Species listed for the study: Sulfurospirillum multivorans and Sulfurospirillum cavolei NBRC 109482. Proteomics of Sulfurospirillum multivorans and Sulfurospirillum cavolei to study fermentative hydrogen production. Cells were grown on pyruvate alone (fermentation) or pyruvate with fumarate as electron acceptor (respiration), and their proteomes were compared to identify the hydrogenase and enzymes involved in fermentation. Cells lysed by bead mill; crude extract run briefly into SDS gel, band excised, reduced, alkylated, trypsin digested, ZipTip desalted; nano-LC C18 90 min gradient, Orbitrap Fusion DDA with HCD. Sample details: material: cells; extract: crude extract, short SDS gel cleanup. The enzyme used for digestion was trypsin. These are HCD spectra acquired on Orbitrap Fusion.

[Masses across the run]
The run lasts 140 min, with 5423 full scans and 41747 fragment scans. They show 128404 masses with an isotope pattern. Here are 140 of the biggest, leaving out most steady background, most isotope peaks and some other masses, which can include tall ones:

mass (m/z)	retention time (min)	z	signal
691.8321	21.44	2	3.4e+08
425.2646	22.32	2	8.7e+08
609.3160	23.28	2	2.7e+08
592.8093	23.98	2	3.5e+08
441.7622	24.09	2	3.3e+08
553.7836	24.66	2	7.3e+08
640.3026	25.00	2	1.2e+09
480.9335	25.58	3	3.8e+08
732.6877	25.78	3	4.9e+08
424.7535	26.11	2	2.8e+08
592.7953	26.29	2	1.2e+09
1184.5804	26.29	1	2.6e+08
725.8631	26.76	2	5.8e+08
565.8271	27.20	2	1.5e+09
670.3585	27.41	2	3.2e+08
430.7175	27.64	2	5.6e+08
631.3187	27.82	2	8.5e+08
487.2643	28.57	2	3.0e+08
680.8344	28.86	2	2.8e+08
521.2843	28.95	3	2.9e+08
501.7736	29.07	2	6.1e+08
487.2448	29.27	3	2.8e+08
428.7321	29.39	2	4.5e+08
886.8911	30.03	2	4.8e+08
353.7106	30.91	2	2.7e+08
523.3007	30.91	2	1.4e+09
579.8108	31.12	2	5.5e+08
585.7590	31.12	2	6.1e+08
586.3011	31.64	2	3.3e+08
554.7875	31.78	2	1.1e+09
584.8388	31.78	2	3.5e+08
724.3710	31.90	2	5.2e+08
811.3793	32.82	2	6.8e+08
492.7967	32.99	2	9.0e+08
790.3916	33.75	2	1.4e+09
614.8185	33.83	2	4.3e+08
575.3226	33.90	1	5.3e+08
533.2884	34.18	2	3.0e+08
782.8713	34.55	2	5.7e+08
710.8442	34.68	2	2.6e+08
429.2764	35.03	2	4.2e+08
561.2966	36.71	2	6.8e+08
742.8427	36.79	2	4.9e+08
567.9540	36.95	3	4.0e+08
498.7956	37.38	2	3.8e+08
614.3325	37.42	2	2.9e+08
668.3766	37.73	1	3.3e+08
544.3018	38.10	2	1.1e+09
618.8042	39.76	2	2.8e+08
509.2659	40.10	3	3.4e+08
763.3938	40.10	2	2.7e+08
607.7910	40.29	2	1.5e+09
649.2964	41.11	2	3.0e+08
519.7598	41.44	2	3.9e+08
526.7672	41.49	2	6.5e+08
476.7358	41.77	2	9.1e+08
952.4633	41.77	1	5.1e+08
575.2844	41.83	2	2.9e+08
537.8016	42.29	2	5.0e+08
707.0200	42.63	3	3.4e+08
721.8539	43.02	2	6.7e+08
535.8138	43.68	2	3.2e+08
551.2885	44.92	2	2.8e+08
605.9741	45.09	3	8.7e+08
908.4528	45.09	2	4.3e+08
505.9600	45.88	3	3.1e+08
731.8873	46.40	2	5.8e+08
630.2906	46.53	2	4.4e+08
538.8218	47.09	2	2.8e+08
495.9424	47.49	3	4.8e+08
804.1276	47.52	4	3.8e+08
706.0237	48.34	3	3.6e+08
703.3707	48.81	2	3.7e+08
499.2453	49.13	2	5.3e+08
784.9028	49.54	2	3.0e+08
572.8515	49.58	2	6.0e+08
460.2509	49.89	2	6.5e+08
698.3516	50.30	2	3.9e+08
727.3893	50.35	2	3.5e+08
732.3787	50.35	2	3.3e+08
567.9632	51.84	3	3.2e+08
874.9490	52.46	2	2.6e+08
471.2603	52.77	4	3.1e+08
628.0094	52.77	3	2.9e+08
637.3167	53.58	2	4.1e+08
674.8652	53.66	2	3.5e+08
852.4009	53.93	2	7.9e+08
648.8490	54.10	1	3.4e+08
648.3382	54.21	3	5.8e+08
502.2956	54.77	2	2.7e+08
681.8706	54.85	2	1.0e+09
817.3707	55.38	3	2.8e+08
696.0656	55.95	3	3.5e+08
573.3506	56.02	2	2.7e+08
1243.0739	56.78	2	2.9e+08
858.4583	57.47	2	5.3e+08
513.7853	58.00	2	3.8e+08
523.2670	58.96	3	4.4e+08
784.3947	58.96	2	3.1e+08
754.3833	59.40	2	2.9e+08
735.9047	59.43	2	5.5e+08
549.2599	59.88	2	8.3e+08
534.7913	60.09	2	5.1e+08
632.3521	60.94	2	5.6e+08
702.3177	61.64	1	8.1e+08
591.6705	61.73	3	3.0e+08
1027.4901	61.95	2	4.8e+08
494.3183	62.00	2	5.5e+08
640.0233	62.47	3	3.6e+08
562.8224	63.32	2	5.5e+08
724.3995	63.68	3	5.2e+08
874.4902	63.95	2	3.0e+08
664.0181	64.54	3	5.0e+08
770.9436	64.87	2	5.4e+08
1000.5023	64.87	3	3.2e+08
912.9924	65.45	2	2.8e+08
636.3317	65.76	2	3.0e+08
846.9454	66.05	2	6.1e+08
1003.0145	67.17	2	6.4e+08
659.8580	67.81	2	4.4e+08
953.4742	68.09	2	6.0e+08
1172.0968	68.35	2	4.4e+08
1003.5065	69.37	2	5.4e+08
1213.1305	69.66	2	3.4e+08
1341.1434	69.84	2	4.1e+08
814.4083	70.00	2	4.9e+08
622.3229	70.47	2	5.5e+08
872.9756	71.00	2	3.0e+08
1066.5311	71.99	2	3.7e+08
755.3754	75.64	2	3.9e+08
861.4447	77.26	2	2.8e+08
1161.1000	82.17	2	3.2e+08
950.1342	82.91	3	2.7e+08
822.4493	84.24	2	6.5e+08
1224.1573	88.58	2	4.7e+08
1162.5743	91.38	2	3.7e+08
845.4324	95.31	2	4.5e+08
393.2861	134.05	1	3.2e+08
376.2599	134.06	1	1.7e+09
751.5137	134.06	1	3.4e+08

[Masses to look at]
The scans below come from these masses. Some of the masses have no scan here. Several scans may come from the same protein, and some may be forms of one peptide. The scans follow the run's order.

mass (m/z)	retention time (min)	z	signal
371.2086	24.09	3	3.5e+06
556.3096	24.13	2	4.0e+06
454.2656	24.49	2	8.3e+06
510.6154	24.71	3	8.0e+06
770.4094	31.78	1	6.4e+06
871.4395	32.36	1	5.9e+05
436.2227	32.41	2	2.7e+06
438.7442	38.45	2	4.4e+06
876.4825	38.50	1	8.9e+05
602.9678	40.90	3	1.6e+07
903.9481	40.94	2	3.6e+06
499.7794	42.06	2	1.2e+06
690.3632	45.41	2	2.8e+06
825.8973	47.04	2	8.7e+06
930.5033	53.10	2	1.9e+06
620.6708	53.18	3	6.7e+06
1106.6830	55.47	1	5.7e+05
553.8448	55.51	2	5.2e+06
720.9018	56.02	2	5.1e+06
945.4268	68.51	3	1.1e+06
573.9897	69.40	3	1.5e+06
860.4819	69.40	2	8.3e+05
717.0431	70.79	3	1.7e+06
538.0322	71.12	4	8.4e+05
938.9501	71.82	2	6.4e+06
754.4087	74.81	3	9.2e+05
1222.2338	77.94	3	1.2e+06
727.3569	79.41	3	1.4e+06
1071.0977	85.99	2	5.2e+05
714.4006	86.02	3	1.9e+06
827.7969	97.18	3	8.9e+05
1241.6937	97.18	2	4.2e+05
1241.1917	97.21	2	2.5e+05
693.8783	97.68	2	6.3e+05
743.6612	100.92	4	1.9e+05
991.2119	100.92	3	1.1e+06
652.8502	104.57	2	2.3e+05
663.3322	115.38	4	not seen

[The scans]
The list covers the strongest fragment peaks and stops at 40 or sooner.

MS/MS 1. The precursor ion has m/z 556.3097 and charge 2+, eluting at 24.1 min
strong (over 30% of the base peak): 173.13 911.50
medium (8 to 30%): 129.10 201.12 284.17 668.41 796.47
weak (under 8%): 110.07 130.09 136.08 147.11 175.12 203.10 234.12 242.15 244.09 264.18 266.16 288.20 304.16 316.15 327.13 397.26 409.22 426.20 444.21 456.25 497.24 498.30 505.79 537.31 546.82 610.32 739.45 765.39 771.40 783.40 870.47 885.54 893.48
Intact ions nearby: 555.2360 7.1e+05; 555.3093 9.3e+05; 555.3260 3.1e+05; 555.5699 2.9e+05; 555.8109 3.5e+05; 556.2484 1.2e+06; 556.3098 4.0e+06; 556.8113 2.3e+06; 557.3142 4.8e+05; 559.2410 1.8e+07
Annotated peaks:
147.11  y1 +K
284.17  y2 +H
397.26  y3 +I
498.30  y4 +T
668.41  y6 +IG
739.45  y7 +A
796.47  y8 +G
911.50  y9 +D
456.25  y9 2+
505.79  y10 2+ +V
201.12  b2 +TV
316.15  b3 +D
444.21  b5 +GA
129.10  y1-H2O
130.09  y1-NH3
266.16  y2-H2O
537.31  y5-H2O
893.48  y9-H2O
426.20  b5-H2O
173.13  a2
242.15  int(GAI)
244.09  int(DGA)
409.22  int(GTIH)
110.07  immonium H
Rank 1: TVDGAIGTIHK (prob. 99%)
Source protein: Uncharacterized protein (SMUL_1854, A0AA86AMD1)

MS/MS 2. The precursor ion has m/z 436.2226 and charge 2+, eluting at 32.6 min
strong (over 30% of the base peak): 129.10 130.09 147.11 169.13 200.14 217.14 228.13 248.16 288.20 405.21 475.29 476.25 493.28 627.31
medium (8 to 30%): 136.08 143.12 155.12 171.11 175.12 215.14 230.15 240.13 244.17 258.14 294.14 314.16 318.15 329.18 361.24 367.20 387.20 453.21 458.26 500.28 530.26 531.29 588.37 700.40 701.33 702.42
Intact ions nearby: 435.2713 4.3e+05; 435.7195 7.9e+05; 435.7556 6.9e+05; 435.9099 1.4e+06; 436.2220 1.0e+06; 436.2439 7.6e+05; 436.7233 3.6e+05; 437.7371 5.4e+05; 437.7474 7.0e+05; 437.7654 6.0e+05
Annotated peaks:
147.11  y1 +K
367.20  y3 +GY
530.26  y4 +Y
627.31  y5 +P
314.16  y5 2+
129.10  y1-H2O
130.09  y1-NH3
217.14  a2
318.15  int(PYG)
136.08  immonium Y
Rank 1: LMPYGYK (prob. 99%)
Source protein: tRNA uridine 5-carboxymethylaminomethyl modification enzyme MnmG (mnmG, A0AA86E0B6)
Likely interfering peptide: KEFAQNLNITK (3+), giving y2 248.16, b2 258.14, y3 361.24, b3 405.21, y4 475.29, b4 476.25, y5 588.37, y6 702.42

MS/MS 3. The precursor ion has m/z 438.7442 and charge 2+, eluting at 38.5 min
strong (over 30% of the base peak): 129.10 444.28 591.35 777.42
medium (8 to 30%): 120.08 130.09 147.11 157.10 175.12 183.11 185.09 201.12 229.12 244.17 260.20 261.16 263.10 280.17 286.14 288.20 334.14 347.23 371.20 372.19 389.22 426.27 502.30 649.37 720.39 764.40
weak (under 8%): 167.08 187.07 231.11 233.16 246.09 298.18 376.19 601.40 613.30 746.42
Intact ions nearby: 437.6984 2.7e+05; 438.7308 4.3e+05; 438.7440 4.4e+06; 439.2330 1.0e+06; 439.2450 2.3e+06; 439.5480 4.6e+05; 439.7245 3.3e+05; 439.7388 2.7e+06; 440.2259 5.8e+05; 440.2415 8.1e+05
Annotated peaks:
147.11  y1 +K
260.20  y2 +I
347.23  y3 +S
444.28  y4 +P
591.35  y5 +F
720.39  y6 +E
777.42  y7 +G
389.22  y7 2+
157.10  b2 +VG
286.14  b3 +E
130.09  y1-NH3
426.27  y4-H2O
129.10  a2
167.08  int(PS-H2O)
183.11  int(SI-H2O)
185.09  int(PS)
187.07  int(GE)
201.12  int(SI)
280.17  int(PSI-H2O)
298.18  int(PSI)
334.14  int(GEF)
120.08  immonium F
Rank 1: VGEFPSIK (prob. 90%) / VGEFPSLK (prob. 5%)
Mass alone cannot separate the I and L versions.
Source protein: tRNA uridine 5-carboxymethylaminomethyl modification enzyme MnmG (mnmG, A0AA86E0B6)

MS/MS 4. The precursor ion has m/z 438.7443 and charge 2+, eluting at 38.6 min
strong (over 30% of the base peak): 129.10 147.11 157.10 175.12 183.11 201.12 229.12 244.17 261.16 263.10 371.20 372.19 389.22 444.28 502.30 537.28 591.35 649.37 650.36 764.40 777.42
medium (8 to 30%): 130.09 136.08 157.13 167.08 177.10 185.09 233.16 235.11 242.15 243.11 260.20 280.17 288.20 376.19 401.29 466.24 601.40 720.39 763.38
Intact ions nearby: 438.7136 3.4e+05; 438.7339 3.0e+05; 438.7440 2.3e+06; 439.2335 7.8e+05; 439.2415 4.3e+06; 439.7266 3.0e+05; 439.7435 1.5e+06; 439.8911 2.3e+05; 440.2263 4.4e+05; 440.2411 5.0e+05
Same precursor as scan 3 and at about the same time. The peaks in common include that scan's b2, y1, y2, y4, y5, y6, y7 and y7 2+.
Annotated peaks:
147.11  y1 +K
260.20  y2 +I
444.28  y4 +PS
591.35  y5 +F
720.39  y6 +E
777.42  y7 +G
389.22  y7 2+
157.10  b2 +VG
130.09  y1-NH3
129.10  a2
Rank 1: VGEFPSIK (prob. 90%) / VGEFPSLK (prob. 5%)
Mass alone cannot separate the I and L versions.
Source protein: tRNA uridine 5-carboxymethylaminomethyl modification enzyme MnmG (mnmG, A0AA86E0B6)

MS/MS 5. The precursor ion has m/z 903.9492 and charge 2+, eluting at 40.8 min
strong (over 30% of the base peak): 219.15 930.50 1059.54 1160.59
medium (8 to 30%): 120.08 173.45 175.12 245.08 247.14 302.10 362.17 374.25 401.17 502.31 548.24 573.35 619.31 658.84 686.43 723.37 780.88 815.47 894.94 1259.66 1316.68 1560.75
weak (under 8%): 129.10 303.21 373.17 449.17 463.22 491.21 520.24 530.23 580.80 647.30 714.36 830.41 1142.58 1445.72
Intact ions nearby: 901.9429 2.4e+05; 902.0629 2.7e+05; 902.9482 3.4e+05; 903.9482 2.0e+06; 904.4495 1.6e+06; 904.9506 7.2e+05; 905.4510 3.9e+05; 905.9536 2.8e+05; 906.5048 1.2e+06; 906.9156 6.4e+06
Annotated peaks:
175.12  y1 +R
303.21  y2 +K
374.25  y3 +A
502.31  y4 +Q
573.35  y5 +A
686.43  y6 +L
815.47  y7 +E
930.50  y8 +D
1059.54  y9 +E
1160.59  y10 +T
580.80  y10 2+
1259.66  y11 +V
1316.68  y12 +G
658.84  y12 2+
1445.72  y13 +E
723.37  y13 2+
1560.75  y14 +D
780.88  y14 2+
830.41  y15 2+ +V
247.14  b2 +FV
362.17  b3 +D
491.21  b4 +E
548.24  b5 +G
647.30  b6 +V
1142.58  y10-H2O
714.36  y13-H2O 2+
530.23  b5-H2O
219.15  a2
463.22  a4
520.24  a5
619.31  a6
894.94  parent-H2O 2+
245.08  int(DE)
302.10  int(DEG)
401.17  int(VDEG)
120.08  immonium F
Rank 1: FVDEGVTEDELAQAKR (prob. 99%)
Source protein: Zinc protease-like protein (SMUL_1087, A0AA86DXR4)

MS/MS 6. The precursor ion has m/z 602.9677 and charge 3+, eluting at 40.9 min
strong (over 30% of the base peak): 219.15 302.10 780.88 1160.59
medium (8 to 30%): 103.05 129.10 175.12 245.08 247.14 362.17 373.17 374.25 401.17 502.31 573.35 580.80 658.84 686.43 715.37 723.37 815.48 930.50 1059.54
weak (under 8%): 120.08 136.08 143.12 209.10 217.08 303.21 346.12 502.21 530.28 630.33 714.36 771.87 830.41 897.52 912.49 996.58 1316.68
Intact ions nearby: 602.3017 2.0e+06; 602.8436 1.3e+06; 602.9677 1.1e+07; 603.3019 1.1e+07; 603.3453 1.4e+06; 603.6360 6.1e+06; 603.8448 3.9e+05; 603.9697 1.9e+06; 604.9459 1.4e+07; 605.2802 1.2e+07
Same neutral mass as scan 5, at another charge and at about the same time. The peaks in common include that scan's y9, y10, y10 2+, y12, y12 2+, y13 2+, y14 2+ and y15 2+.
Annotated peaks:
175.12  y1 +R
303.21  y2 +K
374.25  y3 +A
502.31  y4 +Q
573.35  y5 +A
686.43  y6 +L
815.48  y7 +E
930.50  y8 +D
1059.54  y9 +E
530.28  y9 2+
1160.59  y10 +T
580.80  y10 2+
630.33  y11 2+ +V
1316.68  y12 +G
658.84  y12 2+
723.37  y13 2+ +E
780.88  y14 2+ +D
830.41  y15 2+ +V
247.14  b2 +FV
362.17  b3 +D
912.49  y8-H2O
714.36  y13-H2O 2+
771.87  y14-H2O 2+
219.15  a2
217.08  int(DE-CO)
245.08  int(DE)
302.10  int(DEG)
346.12  int(TED)
401.17  int(VDEG)
120.08  immonium F
Rank 1: FVDEGVTEDELAQAKR (prob. 99%)
Source protein: Zinc protease-like protein (SMUL_1087, A0AA86DXR4)

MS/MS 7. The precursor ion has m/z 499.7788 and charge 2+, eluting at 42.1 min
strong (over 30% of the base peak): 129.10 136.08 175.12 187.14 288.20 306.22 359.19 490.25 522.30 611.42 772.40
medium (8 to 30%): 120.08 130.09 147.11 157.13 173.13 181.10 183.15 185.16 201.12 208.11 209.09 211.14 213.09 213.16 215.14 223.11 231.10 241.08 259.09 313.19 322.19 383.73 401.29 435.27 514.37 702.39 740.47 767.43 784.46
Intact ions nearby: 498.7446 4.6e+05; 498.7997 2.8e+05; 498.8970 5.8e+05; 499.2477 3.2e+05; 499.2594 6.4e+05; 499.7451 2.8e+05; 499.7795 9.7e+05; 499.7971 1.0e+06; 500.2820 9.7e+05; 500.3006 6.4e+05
Annotated peaks:
175.12  y1 +R
288.20  y2 +L
401.29  y3 +I
514.37  y4 +L
611.42  y5 +P
306.22  y5 2+
740.47  y6 +E
259.09  b2 +EE
241.08  b2-H2O
231.10  a2
Rank 1: EEEPLILR (prob. 99%)
Source protein: tRNA uridine 5-carboxymethylaminomethyl modification enzyme MnmG (mnmG, A0AA86E0B6)

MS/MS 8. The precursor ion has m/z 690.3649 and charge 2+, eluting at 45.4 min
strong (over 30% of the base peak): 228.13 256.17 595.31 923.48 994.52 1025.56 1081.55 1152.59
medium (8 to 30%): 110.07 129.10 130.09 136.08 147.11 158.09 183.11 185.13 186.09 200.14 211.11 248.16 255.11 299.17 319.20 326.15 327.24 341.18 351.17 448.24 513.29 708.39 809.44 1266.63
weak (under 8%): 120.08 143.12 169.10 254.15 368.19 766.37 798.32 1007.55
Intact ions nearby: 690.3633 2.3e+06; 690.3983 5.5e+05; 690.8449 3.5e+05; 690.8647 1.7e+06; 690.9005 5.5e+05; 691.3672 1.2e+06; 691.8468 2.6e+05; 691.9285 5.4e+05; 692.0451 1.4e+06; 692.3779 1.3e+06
Annotated peaks:
147.11  y1 +K
248.16  y2 +T
319.20  y3 +A
448.24  y4 +E
595.31  y5 +F
708.39  y6 +L
809.44  y7 +T
923.48  y8 +N
994.52  y9 +A
1081.55  y10 +S
1152.59  y11 +A
1266.63  y12 +N
228.13  b2 +IN
299.17  b3 +A
129.10  y1-H2O
130.09  y1-NH3
211.11  b2-NH3
368.19  b4-H2O
200.14  a2
158.09  int(NA-CO)
186.09  int(NA)
120.08  immonium F
Rank 1: INASANTLFEATK (prob. 99%)
Source protein: Damage-control phosphatase ARMT1-like metal-binding domain-containing protein (SMUL_2285, A0AA86DYQ6)

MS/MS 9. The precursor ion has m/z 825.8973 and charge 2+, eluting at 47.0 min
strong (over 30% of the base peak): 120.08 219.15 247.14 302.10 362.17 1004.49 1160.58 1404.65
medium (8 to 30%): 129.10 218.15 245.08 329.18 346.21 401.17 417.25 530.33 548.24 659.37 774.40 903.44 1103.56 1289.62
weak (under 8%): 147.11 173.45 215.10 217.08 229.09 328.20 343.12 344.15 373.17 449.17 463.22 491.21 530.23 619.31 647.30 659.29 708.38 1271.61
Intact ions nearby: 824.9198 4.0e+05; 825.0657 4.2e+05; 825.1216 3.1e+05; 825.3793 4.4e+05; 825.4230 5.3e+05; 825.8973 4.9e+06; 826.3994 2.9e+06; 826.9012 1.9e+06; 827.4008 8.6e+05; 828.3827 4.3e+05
Compared with scan 6, this peptide measures about 156.10 Da lighter. Shared peaks include that scan's b2 and b3. Moved by the same mass: that scan's y2 to 147.11 (y1 here), y3 to 218.15 (y2 here), y4 to 346.21 (y3 here), y5 to 417.25 (y4 here), y6 to 530.33 (y5 here).
Annotated peaks:
147.11  y1 +K
218.15  y2 +A
346.21  y3 +Q
417.25  y4 +A
530.33  y5 +L
659.37  y6 +E
774.40  y7 +D
903.44  y8 +E
1004.49  y9 +T
1103.56  y10 +V
1160.58  y11 +G
1289.62  y12 +E
1404.65  y13 +D
247.14  b2 +FV
362.17  b3 +D
491.21  b4 +E
548.24  b5 +G
647.30  b6 +V
129.10  y1-H2O
328.20  y3-H2O
329.18  y3-NH3
1271.61  y12-H2O
530.23  b5-H2O
219.15  a2
463.22  a4
619.31  a6
215.10  int(VD)
217.08  int(DE-CO)
245.08  int(DE)
302.10  int(DEG)
344.15  int(VDE)
401.17  int(VDEG)
120.08  immonium F
Rank 1: FVDEGVTEDELAQAK (prob. 99%)
Source protein: Zinc protease-like protein (SMUL_1087, A0AA86DXR4)

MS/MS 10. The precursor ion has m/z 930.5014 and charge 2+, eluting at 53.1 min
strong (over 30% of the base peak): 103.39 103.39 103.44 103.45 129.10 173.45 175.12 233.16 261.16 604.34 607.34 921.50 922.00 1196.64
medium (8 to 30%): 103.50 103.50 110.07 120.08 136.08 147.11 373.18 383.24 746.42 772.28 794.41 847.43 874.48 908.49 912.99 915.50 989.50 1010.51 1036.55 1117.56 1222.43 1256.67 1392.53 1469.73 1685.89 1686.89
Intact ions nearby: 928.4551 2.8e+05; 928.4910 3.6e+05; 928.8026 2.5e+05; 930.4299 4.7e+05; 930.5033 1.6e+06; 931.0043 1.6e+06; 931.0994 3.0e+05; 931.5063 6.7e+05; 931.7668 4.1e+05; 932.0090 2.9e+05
Annotated peaks:
175.12  y1 +R
604.34  y5
847.43  y7 +NE
607.34  y10 2+ +PLR
261.16  b2 +FL
1256.67  b11
1685.89  b15
373.18  y3-NH3
1196.64  y10-NH3
1469.73  y13-NH3
233.16  a2
921.50  parent-H2O 2+
922.00  parent-NH3 2+
120.08  immonium F
1686.89  b15 iso1
Rank 1: FLLGSEPLRNETLSQR (prob. 90%)
Source protein: Zinc protease-like protein (SMUL_1087, A0AA86DXR4)

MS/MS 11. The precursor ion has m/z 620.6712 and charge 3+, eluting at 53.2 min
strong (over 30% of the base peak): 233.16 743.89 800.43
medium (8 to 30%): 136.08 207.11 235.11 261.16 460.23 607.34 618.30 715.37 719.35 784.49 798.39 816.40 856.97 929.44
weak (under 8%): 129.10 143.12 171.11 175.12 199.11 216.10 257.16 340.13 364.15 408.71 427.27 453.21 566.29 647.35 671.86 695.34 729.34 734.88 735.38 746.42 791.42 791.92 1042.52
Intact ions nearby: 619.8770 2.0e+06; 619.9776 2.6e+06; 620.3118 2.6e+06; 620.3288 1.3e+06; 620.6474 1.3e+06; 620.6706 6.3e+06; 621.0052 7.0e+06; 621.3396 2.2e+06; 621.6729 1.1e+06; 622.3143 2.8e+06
The same neutral mass as scan 10, at another charge and at about the same time. Recurring here: scan 10's b2, y1 and y10 2+.
Annotated peaks:
175.12  y1 +R
607.34  y10 2+
671.86  y11 2+ +E
715.37  y12 2+ +S
743.89  y13 2+ +G
800.43  y14 2+ +L
856.97  y15 2+ +L
261.16  b2 +FL
734.88  y13-H2O 2+
735.38  y13-NH3 2+
791.42  y14-H2O 2+
791.92  y14-NH3 2+
233.16  a2
143.12  int(LG-CO)
171.11  int(LG)
216.10  int(SQ)
Rank 1: FLLGSEPLRNETLSQR (prob. 90%)
Source protein: Zinc protease-like protein (SMUL_1087, A0AA86DXR4)
Likely interfering peptide: AYELLSHDIPTGTPMGR (3+), giving b2 235.11, b3 364.15, y4 460.23, y6 618.30, y7 719.35, y8 816.40, b8 929.44, b9 1042.52

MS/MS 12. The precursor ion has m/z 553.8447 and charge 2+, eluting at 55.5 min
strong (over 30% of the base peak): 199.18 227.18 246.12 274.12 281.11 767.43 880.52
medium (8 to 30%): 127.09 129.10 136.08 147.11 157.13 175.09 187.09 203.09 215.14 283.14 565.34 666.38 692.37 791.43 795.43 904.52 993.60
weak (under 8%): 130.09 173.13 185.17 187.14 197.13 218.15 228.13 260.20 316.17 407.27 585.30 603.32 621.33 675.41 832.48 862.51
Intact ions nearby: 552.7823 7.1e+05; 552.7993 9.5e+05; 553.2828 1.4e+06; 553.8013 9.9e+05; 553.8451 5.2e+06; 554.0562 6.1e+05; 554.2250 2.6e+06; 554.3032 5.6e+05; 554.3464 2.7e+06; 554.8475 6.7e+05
Annotated peaks:
147.11  y1 +K
260.20  y2 +L
407.27  y3 +F
565.34  y5 +GT
666.38  y6 +T
767.43  y7 +T
880.52  y8 +I
993.60  y9 +I
227.18  b2 +II
129.10  y1-H2O
130.09  y1-NH3
862.51  y8-H2O
199.18  a2
187.14  int(IT-CO)
197.13  int(IT-H2O)
215.14  int(IT)
Rank 1: IIITTGTFLK (prob. 99%)
Source protein: tRNA uridine 5-carboxymethylaminomethyl modification enzyme MnmG (mnmG, A0AA86E0B6)

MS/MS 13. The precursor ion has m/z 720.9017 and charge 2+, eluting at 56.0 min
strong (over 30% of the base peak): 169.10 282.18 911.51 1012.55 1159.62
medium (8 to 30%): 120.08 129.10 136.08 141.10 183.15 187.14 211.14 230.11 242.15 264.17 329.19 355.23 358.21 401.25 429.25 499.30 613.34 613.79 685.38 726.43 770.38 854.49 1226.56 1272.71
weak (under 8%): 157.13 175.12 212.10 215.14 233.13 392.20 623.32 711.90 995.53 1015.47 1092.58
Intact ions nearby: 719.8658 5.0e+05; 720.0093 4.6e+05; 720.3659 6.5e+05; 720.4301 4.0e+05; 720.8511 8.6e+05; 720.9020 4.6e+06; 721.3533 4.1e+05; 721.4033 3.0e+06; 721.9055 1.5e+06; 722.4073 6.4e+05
Annotated peaks:
175.12  y1 +R
329.19  y3 +GP
499.30  y5 +GI
613.34  y6 +N
726.43  y7 +I
854.49  y8 +Q
911.51  y9 +G
1012.55  y10 +T
1159.62  y11 +F
1272.71  y12 +L
685.38  y13 2+ +P
169.10  b2 +AP
282.18  b3 +L
429.25  b4 +F
995.53  y10-NH3
264.17  b3-H2O
141.10  a2
401.25  a4
711.90  parent-H2O 2+
183.15  int(PL-CO)
211.14  int(PL)
242.15  int(QI)
358.21  int(PLF)
120.08  immonium F
Rank 1: APLFTGQINGIGPR (prob. 99%)
Source protein: tRNA uridine 5-carboxymethylaminomethyl modification enzyme MnmG (mnmG, A0AA86E0B6)

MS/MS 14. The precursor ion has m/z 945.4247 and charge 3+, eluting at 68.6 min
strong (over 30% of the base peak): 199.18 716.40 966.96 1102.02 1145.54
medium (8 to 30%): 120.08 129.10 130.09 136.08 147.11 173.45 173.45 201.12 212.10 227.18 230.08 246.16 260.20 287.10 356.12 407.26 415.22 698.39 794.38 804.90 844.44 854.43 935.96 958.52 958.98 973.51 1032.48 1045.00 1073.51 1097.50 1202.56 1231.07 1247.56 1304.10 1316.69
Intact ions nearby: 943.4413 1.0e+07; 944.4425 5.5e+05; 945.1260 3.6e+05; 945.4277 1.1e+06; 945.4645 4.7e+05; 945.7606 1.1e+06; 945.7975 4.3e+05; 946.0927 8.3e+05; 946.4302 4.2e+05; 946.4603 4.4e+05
Annotated peaks: none
Rank 1: none found

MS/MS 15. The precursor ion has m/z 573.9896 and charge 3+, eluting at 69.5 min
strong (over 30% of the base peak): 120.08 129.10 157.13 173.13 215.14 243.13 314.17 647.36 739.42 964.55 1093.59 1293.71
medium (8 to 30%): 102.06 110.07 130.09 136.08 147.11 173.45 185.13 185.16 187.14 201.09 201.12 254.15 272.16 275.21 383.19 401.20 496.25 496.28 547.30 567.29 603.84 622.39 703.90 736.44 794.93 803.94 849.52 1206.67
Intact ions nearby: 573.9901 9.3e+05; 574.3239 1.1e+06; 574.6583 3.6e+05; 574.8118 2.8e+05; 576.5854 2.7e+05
Annotated peaks:
147.11  y1 +K
275.21  y2 +K
622.39  y5 +SFI
736.44  y6 +N
849.52  y7 +L
964.55  y8 +D
1093.59  y9 +E
547.30  y9 2+
1206.67  y10 +L
603.84  y10 2+
1293.71  y11 +S
647.36  y11 2+
703.90  y12 2+ +L
739.42  y13 2+ +A
803.94  y14 2+ +E
243.13  b2 +IE
314.17  b3 +A
129.10  y1-H2O
130.09  y1-NH3
794.93  y14-H2O 2+
496.28  b5-H2O
215.14  a2
157.13  int(AL-CO)
173.13  int(LS-CO)
185.13  int(AL)
201.09  int(EA)
201.12  int(LS)
254.15  int(ALS-H2O)
272.16  int(ALS)
401.20  int(EALS)
102.06  immonium E
120.08  immonium F
Rank 1: IEALSLEDLNSFIKK (prob. 99%)
Source protein: Zinc protease-like protein (SMUL_1087, A0AA86DXR4)

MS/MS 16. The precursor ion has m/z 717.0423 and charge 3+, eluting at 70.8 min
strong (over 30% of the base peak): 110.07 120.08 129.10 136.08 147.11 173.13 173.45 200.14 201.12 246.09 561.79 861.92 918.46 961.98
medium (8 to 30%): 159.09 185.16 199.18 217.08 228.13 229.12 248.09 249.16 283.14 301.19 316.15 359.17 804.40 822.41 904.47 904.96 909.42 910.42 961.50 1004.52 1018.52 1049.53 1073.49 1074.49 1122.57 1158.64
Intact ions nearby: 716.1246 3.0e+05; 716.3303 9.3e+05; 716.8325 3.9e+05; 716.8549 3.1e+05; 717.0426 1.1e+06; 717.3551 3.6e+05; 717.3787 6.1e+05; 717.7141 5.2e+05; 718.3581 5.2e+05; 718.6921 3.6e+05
Annotated peaks:
147.11  y1 +K
904.47  y14 2+
961.50  y15 2+ +N
228.13  b2 +NI
129.10  y1-H2O
200.14  a2
110.07  immonium H
120.08  immonium F
136.08  immonium Y
904.96  y14 2+ iso1
Rank 1: NINAIYEELRPYFHEIK (prob. 60%)
Source protein: UDP-N-acetylglucosamine 4,6-dehydratase (Configuration-retaining) (SMUL_2465, A0AA86E0G5), if the peptide is right

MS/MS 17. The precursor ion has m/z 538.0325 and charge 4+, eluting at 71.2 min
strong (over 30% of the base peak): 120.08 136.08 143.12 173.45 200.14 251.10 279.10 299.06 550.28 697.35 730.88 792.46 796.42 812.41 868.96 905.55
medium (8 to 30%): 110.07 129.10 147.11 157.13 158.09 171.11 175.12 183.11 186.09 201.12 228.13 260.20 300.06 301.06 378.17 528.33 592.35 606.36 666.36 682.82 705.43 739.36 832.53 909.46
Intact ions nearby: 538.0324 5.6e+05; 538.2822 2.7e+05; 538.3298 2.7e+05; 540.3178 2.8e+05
Annotated peaks:
147.11  y1 +K
260.20  y2 +I
666.36  y10 2+
730.88  y11 2+ +E
868.96  y13 2+ +IY
228.13  b2 +NI
812.41  b13 2+
129.10  y1-H2O
200.14  a2
110.07  immonium H
120.08  immonium F
136.08  immonium Y
Rank 1: NINAIYEELRPYFHEIK (prob. 90%)
Source protein: UDP-N-acetylglucosamine 4,6-dehydratase (Configuration-retaining) (SMUL_2465, A0AA86E0G5)
Likely interfering peptide: DYVFPMFR (2+), giving y1 175.12, b2 279.10, b3 378.17, y4 550.28, y5 697.35, y6 796.42

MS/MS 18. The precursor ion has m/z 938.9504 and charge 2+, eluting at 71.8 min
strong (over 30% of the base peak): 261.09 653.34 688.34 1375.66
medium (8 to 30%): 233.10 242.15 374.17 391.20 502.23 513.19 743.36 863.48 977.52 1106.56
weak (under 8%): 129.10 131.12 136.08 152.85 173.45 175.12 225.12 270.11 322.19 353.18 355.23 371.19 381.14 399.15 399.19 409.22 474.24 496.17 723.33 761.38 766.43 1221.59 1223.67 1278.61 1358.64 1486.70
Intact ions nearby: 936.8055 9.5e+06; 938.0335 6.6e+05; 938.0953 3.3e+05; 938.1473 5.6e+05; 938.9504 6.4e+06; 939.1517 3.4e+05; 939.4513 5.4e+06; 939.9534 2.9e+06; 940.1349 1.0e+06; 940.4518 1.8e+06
Annotated peaks:
175.12  y1 +R
322.19  y2 +F
409.22  y3 +S
653.34  y5 +PF
766.43  y6 +L
863.48  y7 +P
977.52  y8 +N
1106.56  y9 +E
1221.59  y10 +D
1278.61  y11 +G
1375.66  y12 +P
688.34  y12 2+
261.09  b2 +ME
374.17  b3 +L
502.23  b4 +Q
1358.64  y12-NH3
1486.70  y13-NH3
743.36  y13-H2O 2+
233.10  a2
474.24  a4
242.15  int(LQ)
270.11  int(PGD)
353.18  int(ELQ-H2O)
371.19  int(ELQ)
399.15  int(PGDE)
513.19  int(PGDEN)
Rank 1: MELQPGDENPLPFSFR (prob. 99%)
Source protein: tRNA uridine 5-carboxymethylaminomethyl modification enzyme MnmG (mnmG, A0AA86E0B6)

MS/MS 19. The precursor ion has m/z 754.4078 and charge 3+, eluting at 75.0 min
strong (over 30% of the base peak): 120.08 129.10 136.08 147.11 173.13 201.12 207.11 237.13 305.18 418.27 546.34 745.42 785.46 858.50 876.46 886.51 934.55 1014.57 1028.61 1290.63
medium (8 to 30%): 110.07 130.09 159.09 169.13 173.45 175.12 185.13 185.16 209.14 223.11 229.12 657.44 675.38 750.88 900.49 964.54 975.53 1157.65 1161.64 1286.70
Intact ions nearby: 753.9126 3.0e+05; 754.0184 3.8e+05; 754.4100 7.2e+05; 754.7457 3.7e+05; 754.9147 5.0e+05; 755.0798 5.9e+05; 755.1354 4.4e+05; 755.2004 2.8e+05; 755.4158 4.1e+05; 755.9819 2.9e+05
Annotated peaks:
147.11  y1 +K
305.18  y3 +GT
418.27  y4 +L
745.42  y7 +NNV
858.50  y8 +L
1028.61  y10 +GI
1157.65  y11 +E
1286.70  y12 +E
237.13  b2 +HV
546.34  b5 +PLV
675.38  b6 +E
876.46  b8 +SN
975.53  b9 +V
1290.63  b12 +EEG
129.10  y1-H2O
130.09  y1-NH3
201.12  y4-NH3 2+
209.14  a2
229.12  int(VE)
110.07  immonium H
Rank 1: HVPLVESNVEEGILNNVLGTK (prob. 99%)
Source protein: UDP-N-acetylglucosamine 4,6-dehydratase (Configuration-retaining) (SMUL_2465, A0AA86E0G5)

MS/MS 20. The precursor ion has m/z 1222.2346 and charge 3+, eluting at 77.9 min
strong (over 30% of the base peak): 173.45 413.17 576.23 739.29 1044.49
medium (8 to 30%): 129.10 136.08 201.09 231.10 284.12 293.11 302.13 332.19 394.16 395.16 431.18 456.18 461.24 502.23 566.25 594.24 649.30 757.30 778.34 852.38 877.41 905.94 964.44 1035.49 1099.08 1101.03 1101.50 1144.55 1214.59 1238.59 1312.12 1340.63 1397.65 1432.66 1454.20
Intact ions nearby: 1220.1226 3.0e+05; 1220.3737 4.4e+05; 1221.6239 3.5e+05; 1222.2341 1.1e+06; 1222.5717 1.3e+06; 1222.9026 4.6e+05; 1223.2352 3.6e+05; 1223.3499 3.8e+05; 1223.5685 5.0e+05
Annotated peaks:
332.19  y3 +NAK
461.24  y4 +E
649.30  y6 +GM
778.34  y7 +E
877.41  y8 +V
964.44  y9 +S
1101.50  y10 +H
1214.59  y11 +I
1432.66  y13 +SM
1044.49  y19 2+
1101.03  y20 2+ +L
1144.55  y21 2+ +S
1238.59  y23 2+ +ST
1312.12  y24 2+ +F
1340.63  y25 2+ +G
1397.65  y26 2+ +N
1454.20  y27 2+ +I
201.09  b2 +EA
302.13  b3 +T
431.18  b4 +E
594.24  b5 +Y
757.30  b6 +Y
129.10  y1-H2O
1035.49  y19-H2O 2+
284.12  b3-H2O
413.17  b4-H2O
576.23  b5-H2O
739.29  b6-H2O
852.38  b7-H2O
566.25  a5
231.10  int(TE)
293.11  int(EY)
394.16  int(TEY)
456.18  int(EYY)
136.08  immonium Y
Rank 1: EATEYYINGFSTSLPTDTQLSMIHSVEGMENAK via the M+1 peak (prob. 99%)
Source protein: tRNA uridine 5-carboxymethylaminomethyl modification enzyme MnmG (mnmG, A0AA86E0B6)

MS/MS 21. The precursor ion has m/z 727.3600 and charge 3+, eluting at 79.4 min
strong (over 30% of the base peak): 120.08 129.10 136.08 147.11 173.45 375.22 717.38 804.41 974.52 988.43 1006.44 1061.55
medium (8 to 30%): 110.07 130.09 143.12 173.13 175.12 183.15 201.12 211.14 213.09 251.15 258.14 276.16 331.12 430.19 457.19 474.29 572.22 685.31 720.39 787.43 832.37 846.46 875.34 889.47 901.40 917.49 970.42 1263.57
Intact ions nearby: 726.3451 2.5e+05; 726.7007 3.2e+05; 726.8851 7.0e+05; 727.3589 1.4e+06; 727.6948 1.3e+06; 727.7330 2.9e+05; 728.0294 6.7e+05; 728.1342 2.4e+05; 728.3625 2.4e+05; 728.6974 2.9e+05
Annotated peaks:
147.11  y1 +K
276.16  y2 +E
375.22  y3 +V
474.29  y4 +V
717.38  y6 +NE
804.41  y7 +S
917.49  y8 +L
974.52  y9 +G
1061.55  y10 +S
211.14  b2 +IP
685.31  b6
832.37  b7 +F
1006.44  b9 +SS
1263.57  b12 +ISG
129.10  y1-H2O
130.09  y1-NH3
258.14  y2-H2O
901.40  b8-H2O
988.43  b9-H2O
183.15  a2
173.13  int(SI-CO)
201.12  int(SI)
331.12  int(SNE)
430.19  int(SNEV)
457.19  int(PPMM)
572.22  int(PPMMD)
120.08  immonium F
Rank 1: IPPMMDFSSISGLSNEVVEK (prob. 98%)
Source protein: tRNA uridine 5-carboxymethylaminomethyl modification enzyme MnmG (mnmG, A0AA86E0B6)

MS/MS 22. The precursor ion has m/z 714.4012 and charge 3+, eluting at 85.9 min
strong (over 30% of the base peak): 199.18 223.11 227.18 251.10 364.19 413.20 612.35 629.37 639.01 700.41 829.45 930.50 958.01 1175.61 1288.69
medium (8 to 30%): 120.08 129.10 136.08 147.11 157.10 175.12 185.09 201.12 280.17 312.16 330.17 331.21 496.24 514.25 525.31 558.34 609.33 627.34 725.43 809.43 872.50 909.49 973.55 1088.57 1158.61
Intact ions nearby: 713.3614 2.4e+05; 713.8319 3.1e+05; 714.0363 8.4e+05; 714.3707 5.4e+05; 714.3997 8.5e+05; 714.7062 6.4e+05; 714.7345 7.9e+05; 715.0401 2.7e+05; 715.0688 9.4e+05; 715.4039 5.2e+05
Annotated peaks:
147.11  y1 +K
525.31  y4 +HQL
612.35  y5 +S
725.43  y6 +L
872.50  y7 +F
973.55  y8 +T
1088.57  y9 +D
1175.61  y10 +S
1288.69  y11 +L
809.43  y14 2+ +DTI
909.49  y16 2+ +SL
958.01  y17 2+ +P
639.01  y17 3+
227.18  b2 +IL
129.10  y1-H2O
199.18  a2
157.10  int(PS-CO)
185.09  int(PS)
201.12  int(SL)
312.16  int(LDT-H2O)
330.17  int(LDT)
413.20  int(PSLD)
514.25  int(PSLDT)
627.34  int(PSLDTI)
120.08  immonium F
Rank 1: ILPSLDTILSDTFLSHQLK (prob. 99%)
Source protein: UDP-N-acetylglucosamine 4,6-dehydratase (Configuration-retaining) (SMUL_2465, A0AA86E0G5)
Likely interfering peptide: SYLIDLNYDITEAANIGVR (3+), giving y1 175.12, b2 251.10, y3 331.21, b3 364.19, y5 558.34, y6 629.37, y7 700.41, y8 829.45, y9 930.50, y11 1158.61

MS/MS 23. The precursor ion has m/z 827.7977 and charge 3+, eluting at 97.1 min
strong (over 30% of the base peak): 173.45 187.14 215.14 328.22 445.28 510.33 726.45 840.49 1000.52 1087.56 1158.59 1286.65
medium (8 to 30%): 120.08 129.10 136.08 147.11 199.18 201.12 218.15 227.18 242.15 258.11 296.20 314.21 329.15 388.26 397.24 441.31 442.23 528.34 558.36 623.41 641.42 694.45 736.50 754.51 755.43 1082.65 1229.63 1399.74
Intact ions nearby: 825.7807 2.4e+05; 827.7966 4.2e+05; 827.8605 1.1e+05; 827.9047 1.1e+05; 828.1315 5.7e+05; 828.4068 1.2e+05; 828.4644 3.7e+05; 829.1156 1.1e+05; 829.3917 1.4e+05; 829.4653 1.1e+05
Annotated peaks:
147.11  y1 +K
218.15  y2 +A
388.26  y4 +GL
445.28  y5 +G
558.36  y6 +I
726.45  y8 +PA
840.49  y9 +N
1000.52  y10 +C(+57.02)
1087.56  y11 +S
1158.59  y12 +A
1229.63  y13 +A
1286.65  y14 +G
1399.74  y15 +I
215.14  b2 +TL
328.22  b3 +L
441.31  b4 +I
528.34  b5 +S
641.42  b6 +I
754.51  b7 +L
1082.65  b10 +AEQ
129.10  y1-H2O
201.12  y2-NH3
314.21  y3-NH3
510.33  b5-H2O
623.41  b6-H2O
736.50  b7-H2O
187.14  a2
199.18  int(LL-CO)
227.18  int(LL)
242.15  int(QI)
258.11  int(EQ)
329.15  int(AEQ)
442.23  int(LAEQ)
Rank 1: TLLISILAEQIGAASC(+57.02)NPAIGGLAK (prob. 99%)
Source protein: tRNA uridine 5-carboxymethylaminomethyl modification enzyme MnmG (mnmG, A0AA86E0B6)

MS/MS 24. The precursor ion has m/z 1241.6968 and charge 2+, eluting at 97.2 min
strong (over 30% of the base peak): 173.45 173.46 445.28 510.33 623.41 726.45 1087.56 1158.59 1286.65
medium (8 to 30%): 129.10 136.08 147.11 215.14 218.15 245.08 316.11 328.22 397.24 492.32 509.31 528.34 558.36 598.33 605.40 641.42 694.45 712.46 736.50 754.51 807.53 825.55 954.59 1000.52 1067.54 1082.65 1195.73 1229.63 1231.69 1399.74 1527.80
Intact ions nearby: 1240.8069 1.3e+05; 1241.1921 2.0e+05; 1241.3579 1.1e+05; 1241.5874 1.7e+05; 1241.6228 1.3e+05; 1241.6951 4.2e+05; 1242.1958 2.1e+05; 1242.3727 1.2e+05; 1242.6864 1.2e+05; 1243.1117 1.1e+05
Annotated peaks:
147.11  y1 +K
218.15  y2 +A
445.28  y5 +GGL
558.36  y6 +I
726.45  y8 +PA
1000.52  y10 +C(+57.02)N
1087.56  y11 +S
1158.59  y12 +A
1229.63  y13 +A
1286.65  y14 +G
1399.74  y15 +I
1527.80  y16 +Q
215.14  b2 +TL
328.22  b3 +L
528.34  b5 +IS
641.42  b6 +I
754.51  b7 +L
825.55  b8 +A
954.59  b9 +E
1082.65  b10 +Q
1195.73  b11 +I
129.10  y1-H2O
510.33  b5-H2O
623.41  b6-H2O
736.50  b7-H2O
807.53  b8-H2O
509.31  int(PAIGGL)
Rank 1: TLLISILAEQIGAASC(+57.02)NPAIGGLAK via the M+1 peak (prob. 98%)
Source protein: tRNA uridine 5-carboxymethylaminomethyl modification enzyme MnmG (mnmG, A0AA86E0B6)

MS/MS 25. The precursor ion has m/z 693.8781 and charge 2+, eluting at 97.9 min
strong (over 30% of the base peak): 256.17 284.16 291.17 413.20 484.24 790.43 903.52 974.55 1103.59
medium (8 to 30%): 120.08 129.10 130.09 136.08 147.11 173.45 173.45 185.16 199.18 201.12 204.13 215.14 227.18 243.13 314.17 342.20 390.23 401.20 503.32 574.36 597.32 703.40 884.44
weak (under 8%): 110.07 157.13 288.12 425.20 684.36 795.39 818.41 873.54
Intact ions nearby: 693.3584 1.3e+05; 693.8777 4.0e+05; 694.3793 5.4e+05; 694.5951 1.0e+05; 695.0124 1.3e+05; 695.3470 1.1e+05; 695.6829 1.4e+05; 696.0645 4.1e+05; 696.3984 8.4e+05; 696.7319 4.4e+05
Annotated peaks: none
Rank 1: unknown

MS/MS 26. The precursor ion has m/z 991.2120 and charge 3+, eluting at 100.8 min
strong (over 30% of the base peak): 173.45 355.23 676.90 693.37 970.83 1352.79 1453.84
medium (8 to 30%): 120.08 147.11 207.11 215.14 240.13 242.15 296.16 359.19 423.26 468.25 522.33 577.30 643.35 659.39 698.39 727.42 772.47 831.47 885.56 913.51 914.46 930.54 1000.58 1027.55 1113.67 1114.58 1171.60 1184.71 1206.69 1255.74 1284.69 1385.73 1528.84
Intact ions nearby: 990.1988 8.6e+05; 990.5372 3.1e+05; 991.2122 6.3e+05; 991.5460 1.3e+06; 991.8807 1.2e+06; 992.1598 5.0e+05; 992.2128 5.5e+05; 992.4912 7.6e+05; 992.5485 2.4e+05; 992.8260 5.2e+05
Annotated peaks:
147.11  y1 +K
423.26  y3 +YI
522.33  y4 +V
659.39  y5 +H
772.47  y6 +L
885.56  y7 +I
1000.58  y8 +D
1113.67  y9 +L
1184.71  y10 +A
1255.74  y11 +A
1352.79  y12 +P
676.90  y12 2+
1453.84  y13 +T
727.42  y13 2+
643.35  b6
207.11  a2
215.14  int(TL)
240.13  int(PAA)
296.16  int(PPT)
359.19  int(SGIT)
468.25  int(PAALD)
120.08  immonium F
Rank 1: FSPPTLFAASEISGITPAALDILHVYIK (prob. 90%)
Source protein: tRNA uridine 5-carboxymethylaminomethyl modification enzyme MnmG (mnmG, A0AA86E0B6)

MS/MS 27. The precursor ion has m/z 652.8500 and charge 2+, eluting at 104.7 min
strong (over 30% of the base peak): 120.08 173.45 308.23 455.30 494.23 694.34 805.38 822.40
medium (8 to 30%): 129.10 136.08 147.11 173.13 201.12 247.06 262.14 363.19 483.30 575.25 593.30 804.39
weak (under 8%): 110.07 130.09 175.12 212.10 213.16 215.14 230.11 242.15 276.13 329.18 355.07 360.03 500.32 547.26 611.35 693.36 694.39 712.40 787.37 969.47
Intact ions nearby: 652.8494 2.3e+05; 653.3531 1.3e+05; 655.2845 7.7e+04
Annotated peaks:
147.11  y1 +K
694.34  y6
611.35  b6
129.10  y1-H2O
130.09  y1-NH3
Rank 1: INQALASMDLTK (prob. 25%)
Source protein: Methyl-accepting transducer domain-containing protein (CFH80_06420, A0A2D3WI00), if the peptide is right

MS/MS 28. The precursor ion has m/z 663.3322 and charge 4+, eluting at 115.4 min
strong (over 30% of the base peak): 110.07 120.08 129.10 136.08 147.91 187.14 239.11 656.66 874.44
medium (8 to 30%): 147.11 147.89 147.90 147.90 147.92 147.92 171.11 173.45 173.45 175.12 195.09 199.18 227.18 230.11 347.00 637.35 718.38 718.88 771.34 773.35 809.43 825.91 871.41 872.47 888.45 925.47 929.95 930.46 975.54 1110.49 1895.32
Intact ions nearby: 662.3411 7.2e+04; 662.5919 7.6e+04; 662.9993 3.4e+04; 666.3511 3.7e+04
Annotated peaks: none
Rank 1: not identified

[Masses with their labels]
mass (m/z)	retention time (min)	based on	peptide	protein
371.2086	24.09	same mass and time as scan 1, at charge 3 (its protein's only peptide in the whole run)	TVDGAIGTIHK	Uncharacterized protein (A0AA86AMD1) (rests on one peptide)
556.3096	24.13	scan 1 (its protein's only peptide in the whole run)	TVDGAIGTIHK	Uncharacterized protein (A0AA86AMD1) (rests on one peptide)
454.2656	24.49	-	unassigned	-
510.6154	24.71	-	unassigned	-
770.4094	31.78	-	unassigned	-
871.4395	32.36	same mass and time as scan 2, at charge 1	LMPYGYK	mnmG
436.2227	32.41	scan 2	LMPYGYK	mnmG
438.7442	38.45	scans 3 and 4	VGEFPSIK	mnmG
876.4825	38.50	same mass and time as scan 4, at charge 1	VGEFPSIK	mnmG
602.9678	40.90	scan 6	FVDEGVTEDELAQAKR	Zinc protease-like protein (A0AA86DXR4)
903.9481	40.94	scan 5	FVDEGVTEDELAQAKR	Zinc protease-like protein (A0AA86DXR4)
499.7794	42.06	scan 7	EEEPLILR	mnmG
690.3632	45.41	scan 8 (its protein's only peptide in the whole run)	INASANTLFEATK	Damage-control phosphatase ARMT1-like metal-binding domain-containing protein (A0AA86DYQ6) (rests on one peptide)
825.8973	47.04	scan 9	FVDEGVTEDELAQAK	Zinc protease-like protein (A0AA86DXR4)
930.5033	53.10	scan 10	FLLGSEPLRNETLSQR	Zinc protease-like protein (A0AA86DXR4)
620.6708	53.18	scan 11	FLLGSEPLRNETLSQR	Zinc protease-like protein (A0AA86DXR4)
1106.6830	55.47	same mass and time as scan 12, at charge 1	IIITTGTFLK	mnmG
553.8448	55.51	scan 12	IIITTGTFLK	mnmG
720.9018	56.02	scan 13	APLFTGQINGIGPR	mnmG
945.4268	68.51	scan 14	unassigned	-
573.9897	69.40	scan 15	IEALSLEDLNSFIKK	Zinc protease-like protein (A0AA86DXR4)
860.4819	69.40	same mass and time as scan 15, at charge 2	IEALSLEDLNSFIKK	Zinc protease-like protein (A0AA86DXR4)
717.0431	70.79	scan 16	NINAIYEELRPYFHEIK (uncertain)	UDP-N-acetylglucosamine 4,6-dehydratase (Configuration-retaining) (A0AA86E0G5), if the peptide is right
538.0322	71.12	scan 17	NINAIYEELRPYFHEIK	UDP-N-acetylglucosamine 4,6-dehydratase (Configuration-retaining) (A0AA86E0G5)
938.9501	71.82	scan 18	MELQPGDENPLPFSFR	mnmG
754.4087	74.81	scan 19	HVPLVESNVEEGILNNVLGTK	UDP-N-acetylglucosamine 4,6-dehydratase (Configuration-retaining) (A0AA86E0G5)
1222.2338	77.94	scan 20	EATEYYINGFSTSLPTDTQLSMIHSVEGMENAK via the M+1 peak	mnmG
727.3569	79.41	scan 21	IPPMMDFSSISGLSNEVVEK	mnmG
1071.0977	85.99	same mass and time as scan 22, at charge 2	ILPSLDTILSDTFLSHQLK	UDP-N-acetylglucosamine 4,6-dehydratase (Configuration-retaining) (A0AA86E0G5)
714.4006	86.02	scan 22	ILPSLDTILSDTFLSHQLK	UDP-N-acetylglucosamine 4,6-dehydratase (Configuration-retaining) (A0AA86E0G5)
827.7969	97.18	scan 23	TLLISILAEQIGAASC(+57.02)NPAIGGLAK	mnmG
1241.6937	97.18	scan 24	TLLISILAEQIGAASC(+57.02)NPAIGGLAK via the M+1 peak	mnmG
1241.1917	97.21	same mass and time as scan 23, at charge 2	TLLISILAEQIGAASC(+57.02)NPAIGGLAK	mnmG
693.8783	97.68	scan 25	unassigned	-
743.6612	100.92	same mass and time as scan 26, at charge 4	FSPPTLFAASEISGITPAALDILHVYIK	mnmG
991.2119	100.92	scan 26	FSPPTLFAASEISGITPAALDILHVYIK	mnmG
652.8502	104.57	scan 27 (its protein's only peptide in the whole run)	INQALASMDLTK (only a guess)	Methyl-accepting transducer domain-containing protein (A0A2D3WI00), if the peptide is right (rests on one peptide)
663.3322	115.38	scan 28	unassigned	-

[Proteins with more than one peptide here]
- Scans 2, 3, 4, 7, 12, 13, 18, 20, 21, 23, 24 and 26: 10 peptides of tRNA uridine 5-carboxymethylaminomethyl modification enzyme MnmG (mnmG, A0AA86E0B6). These scans cover residues 28-52, 147-156, 171-178, 211-226, 259-272, 300-332, 394-401, 445-451, 566-585 and 589-616 of its 623 residues.
- Scans 5, 6, 9, 10, 11 and 15: 4 peptides of Zinc protease-like protein (SMUL_1087, A0AA86DXR4). These scans cover residues 329-360 and 384-398 of its 416 residues.
- Scans 17, 19 and 22: 3 peptides of UDP-N-acetylglucosamine 4,6-dehydratase (Configuration-retaining) (SMUL_2465, A0AA86E0G5). These scans cover residues 200-235 and 344-364 of its 576 residues. Scan 16 may belong here too.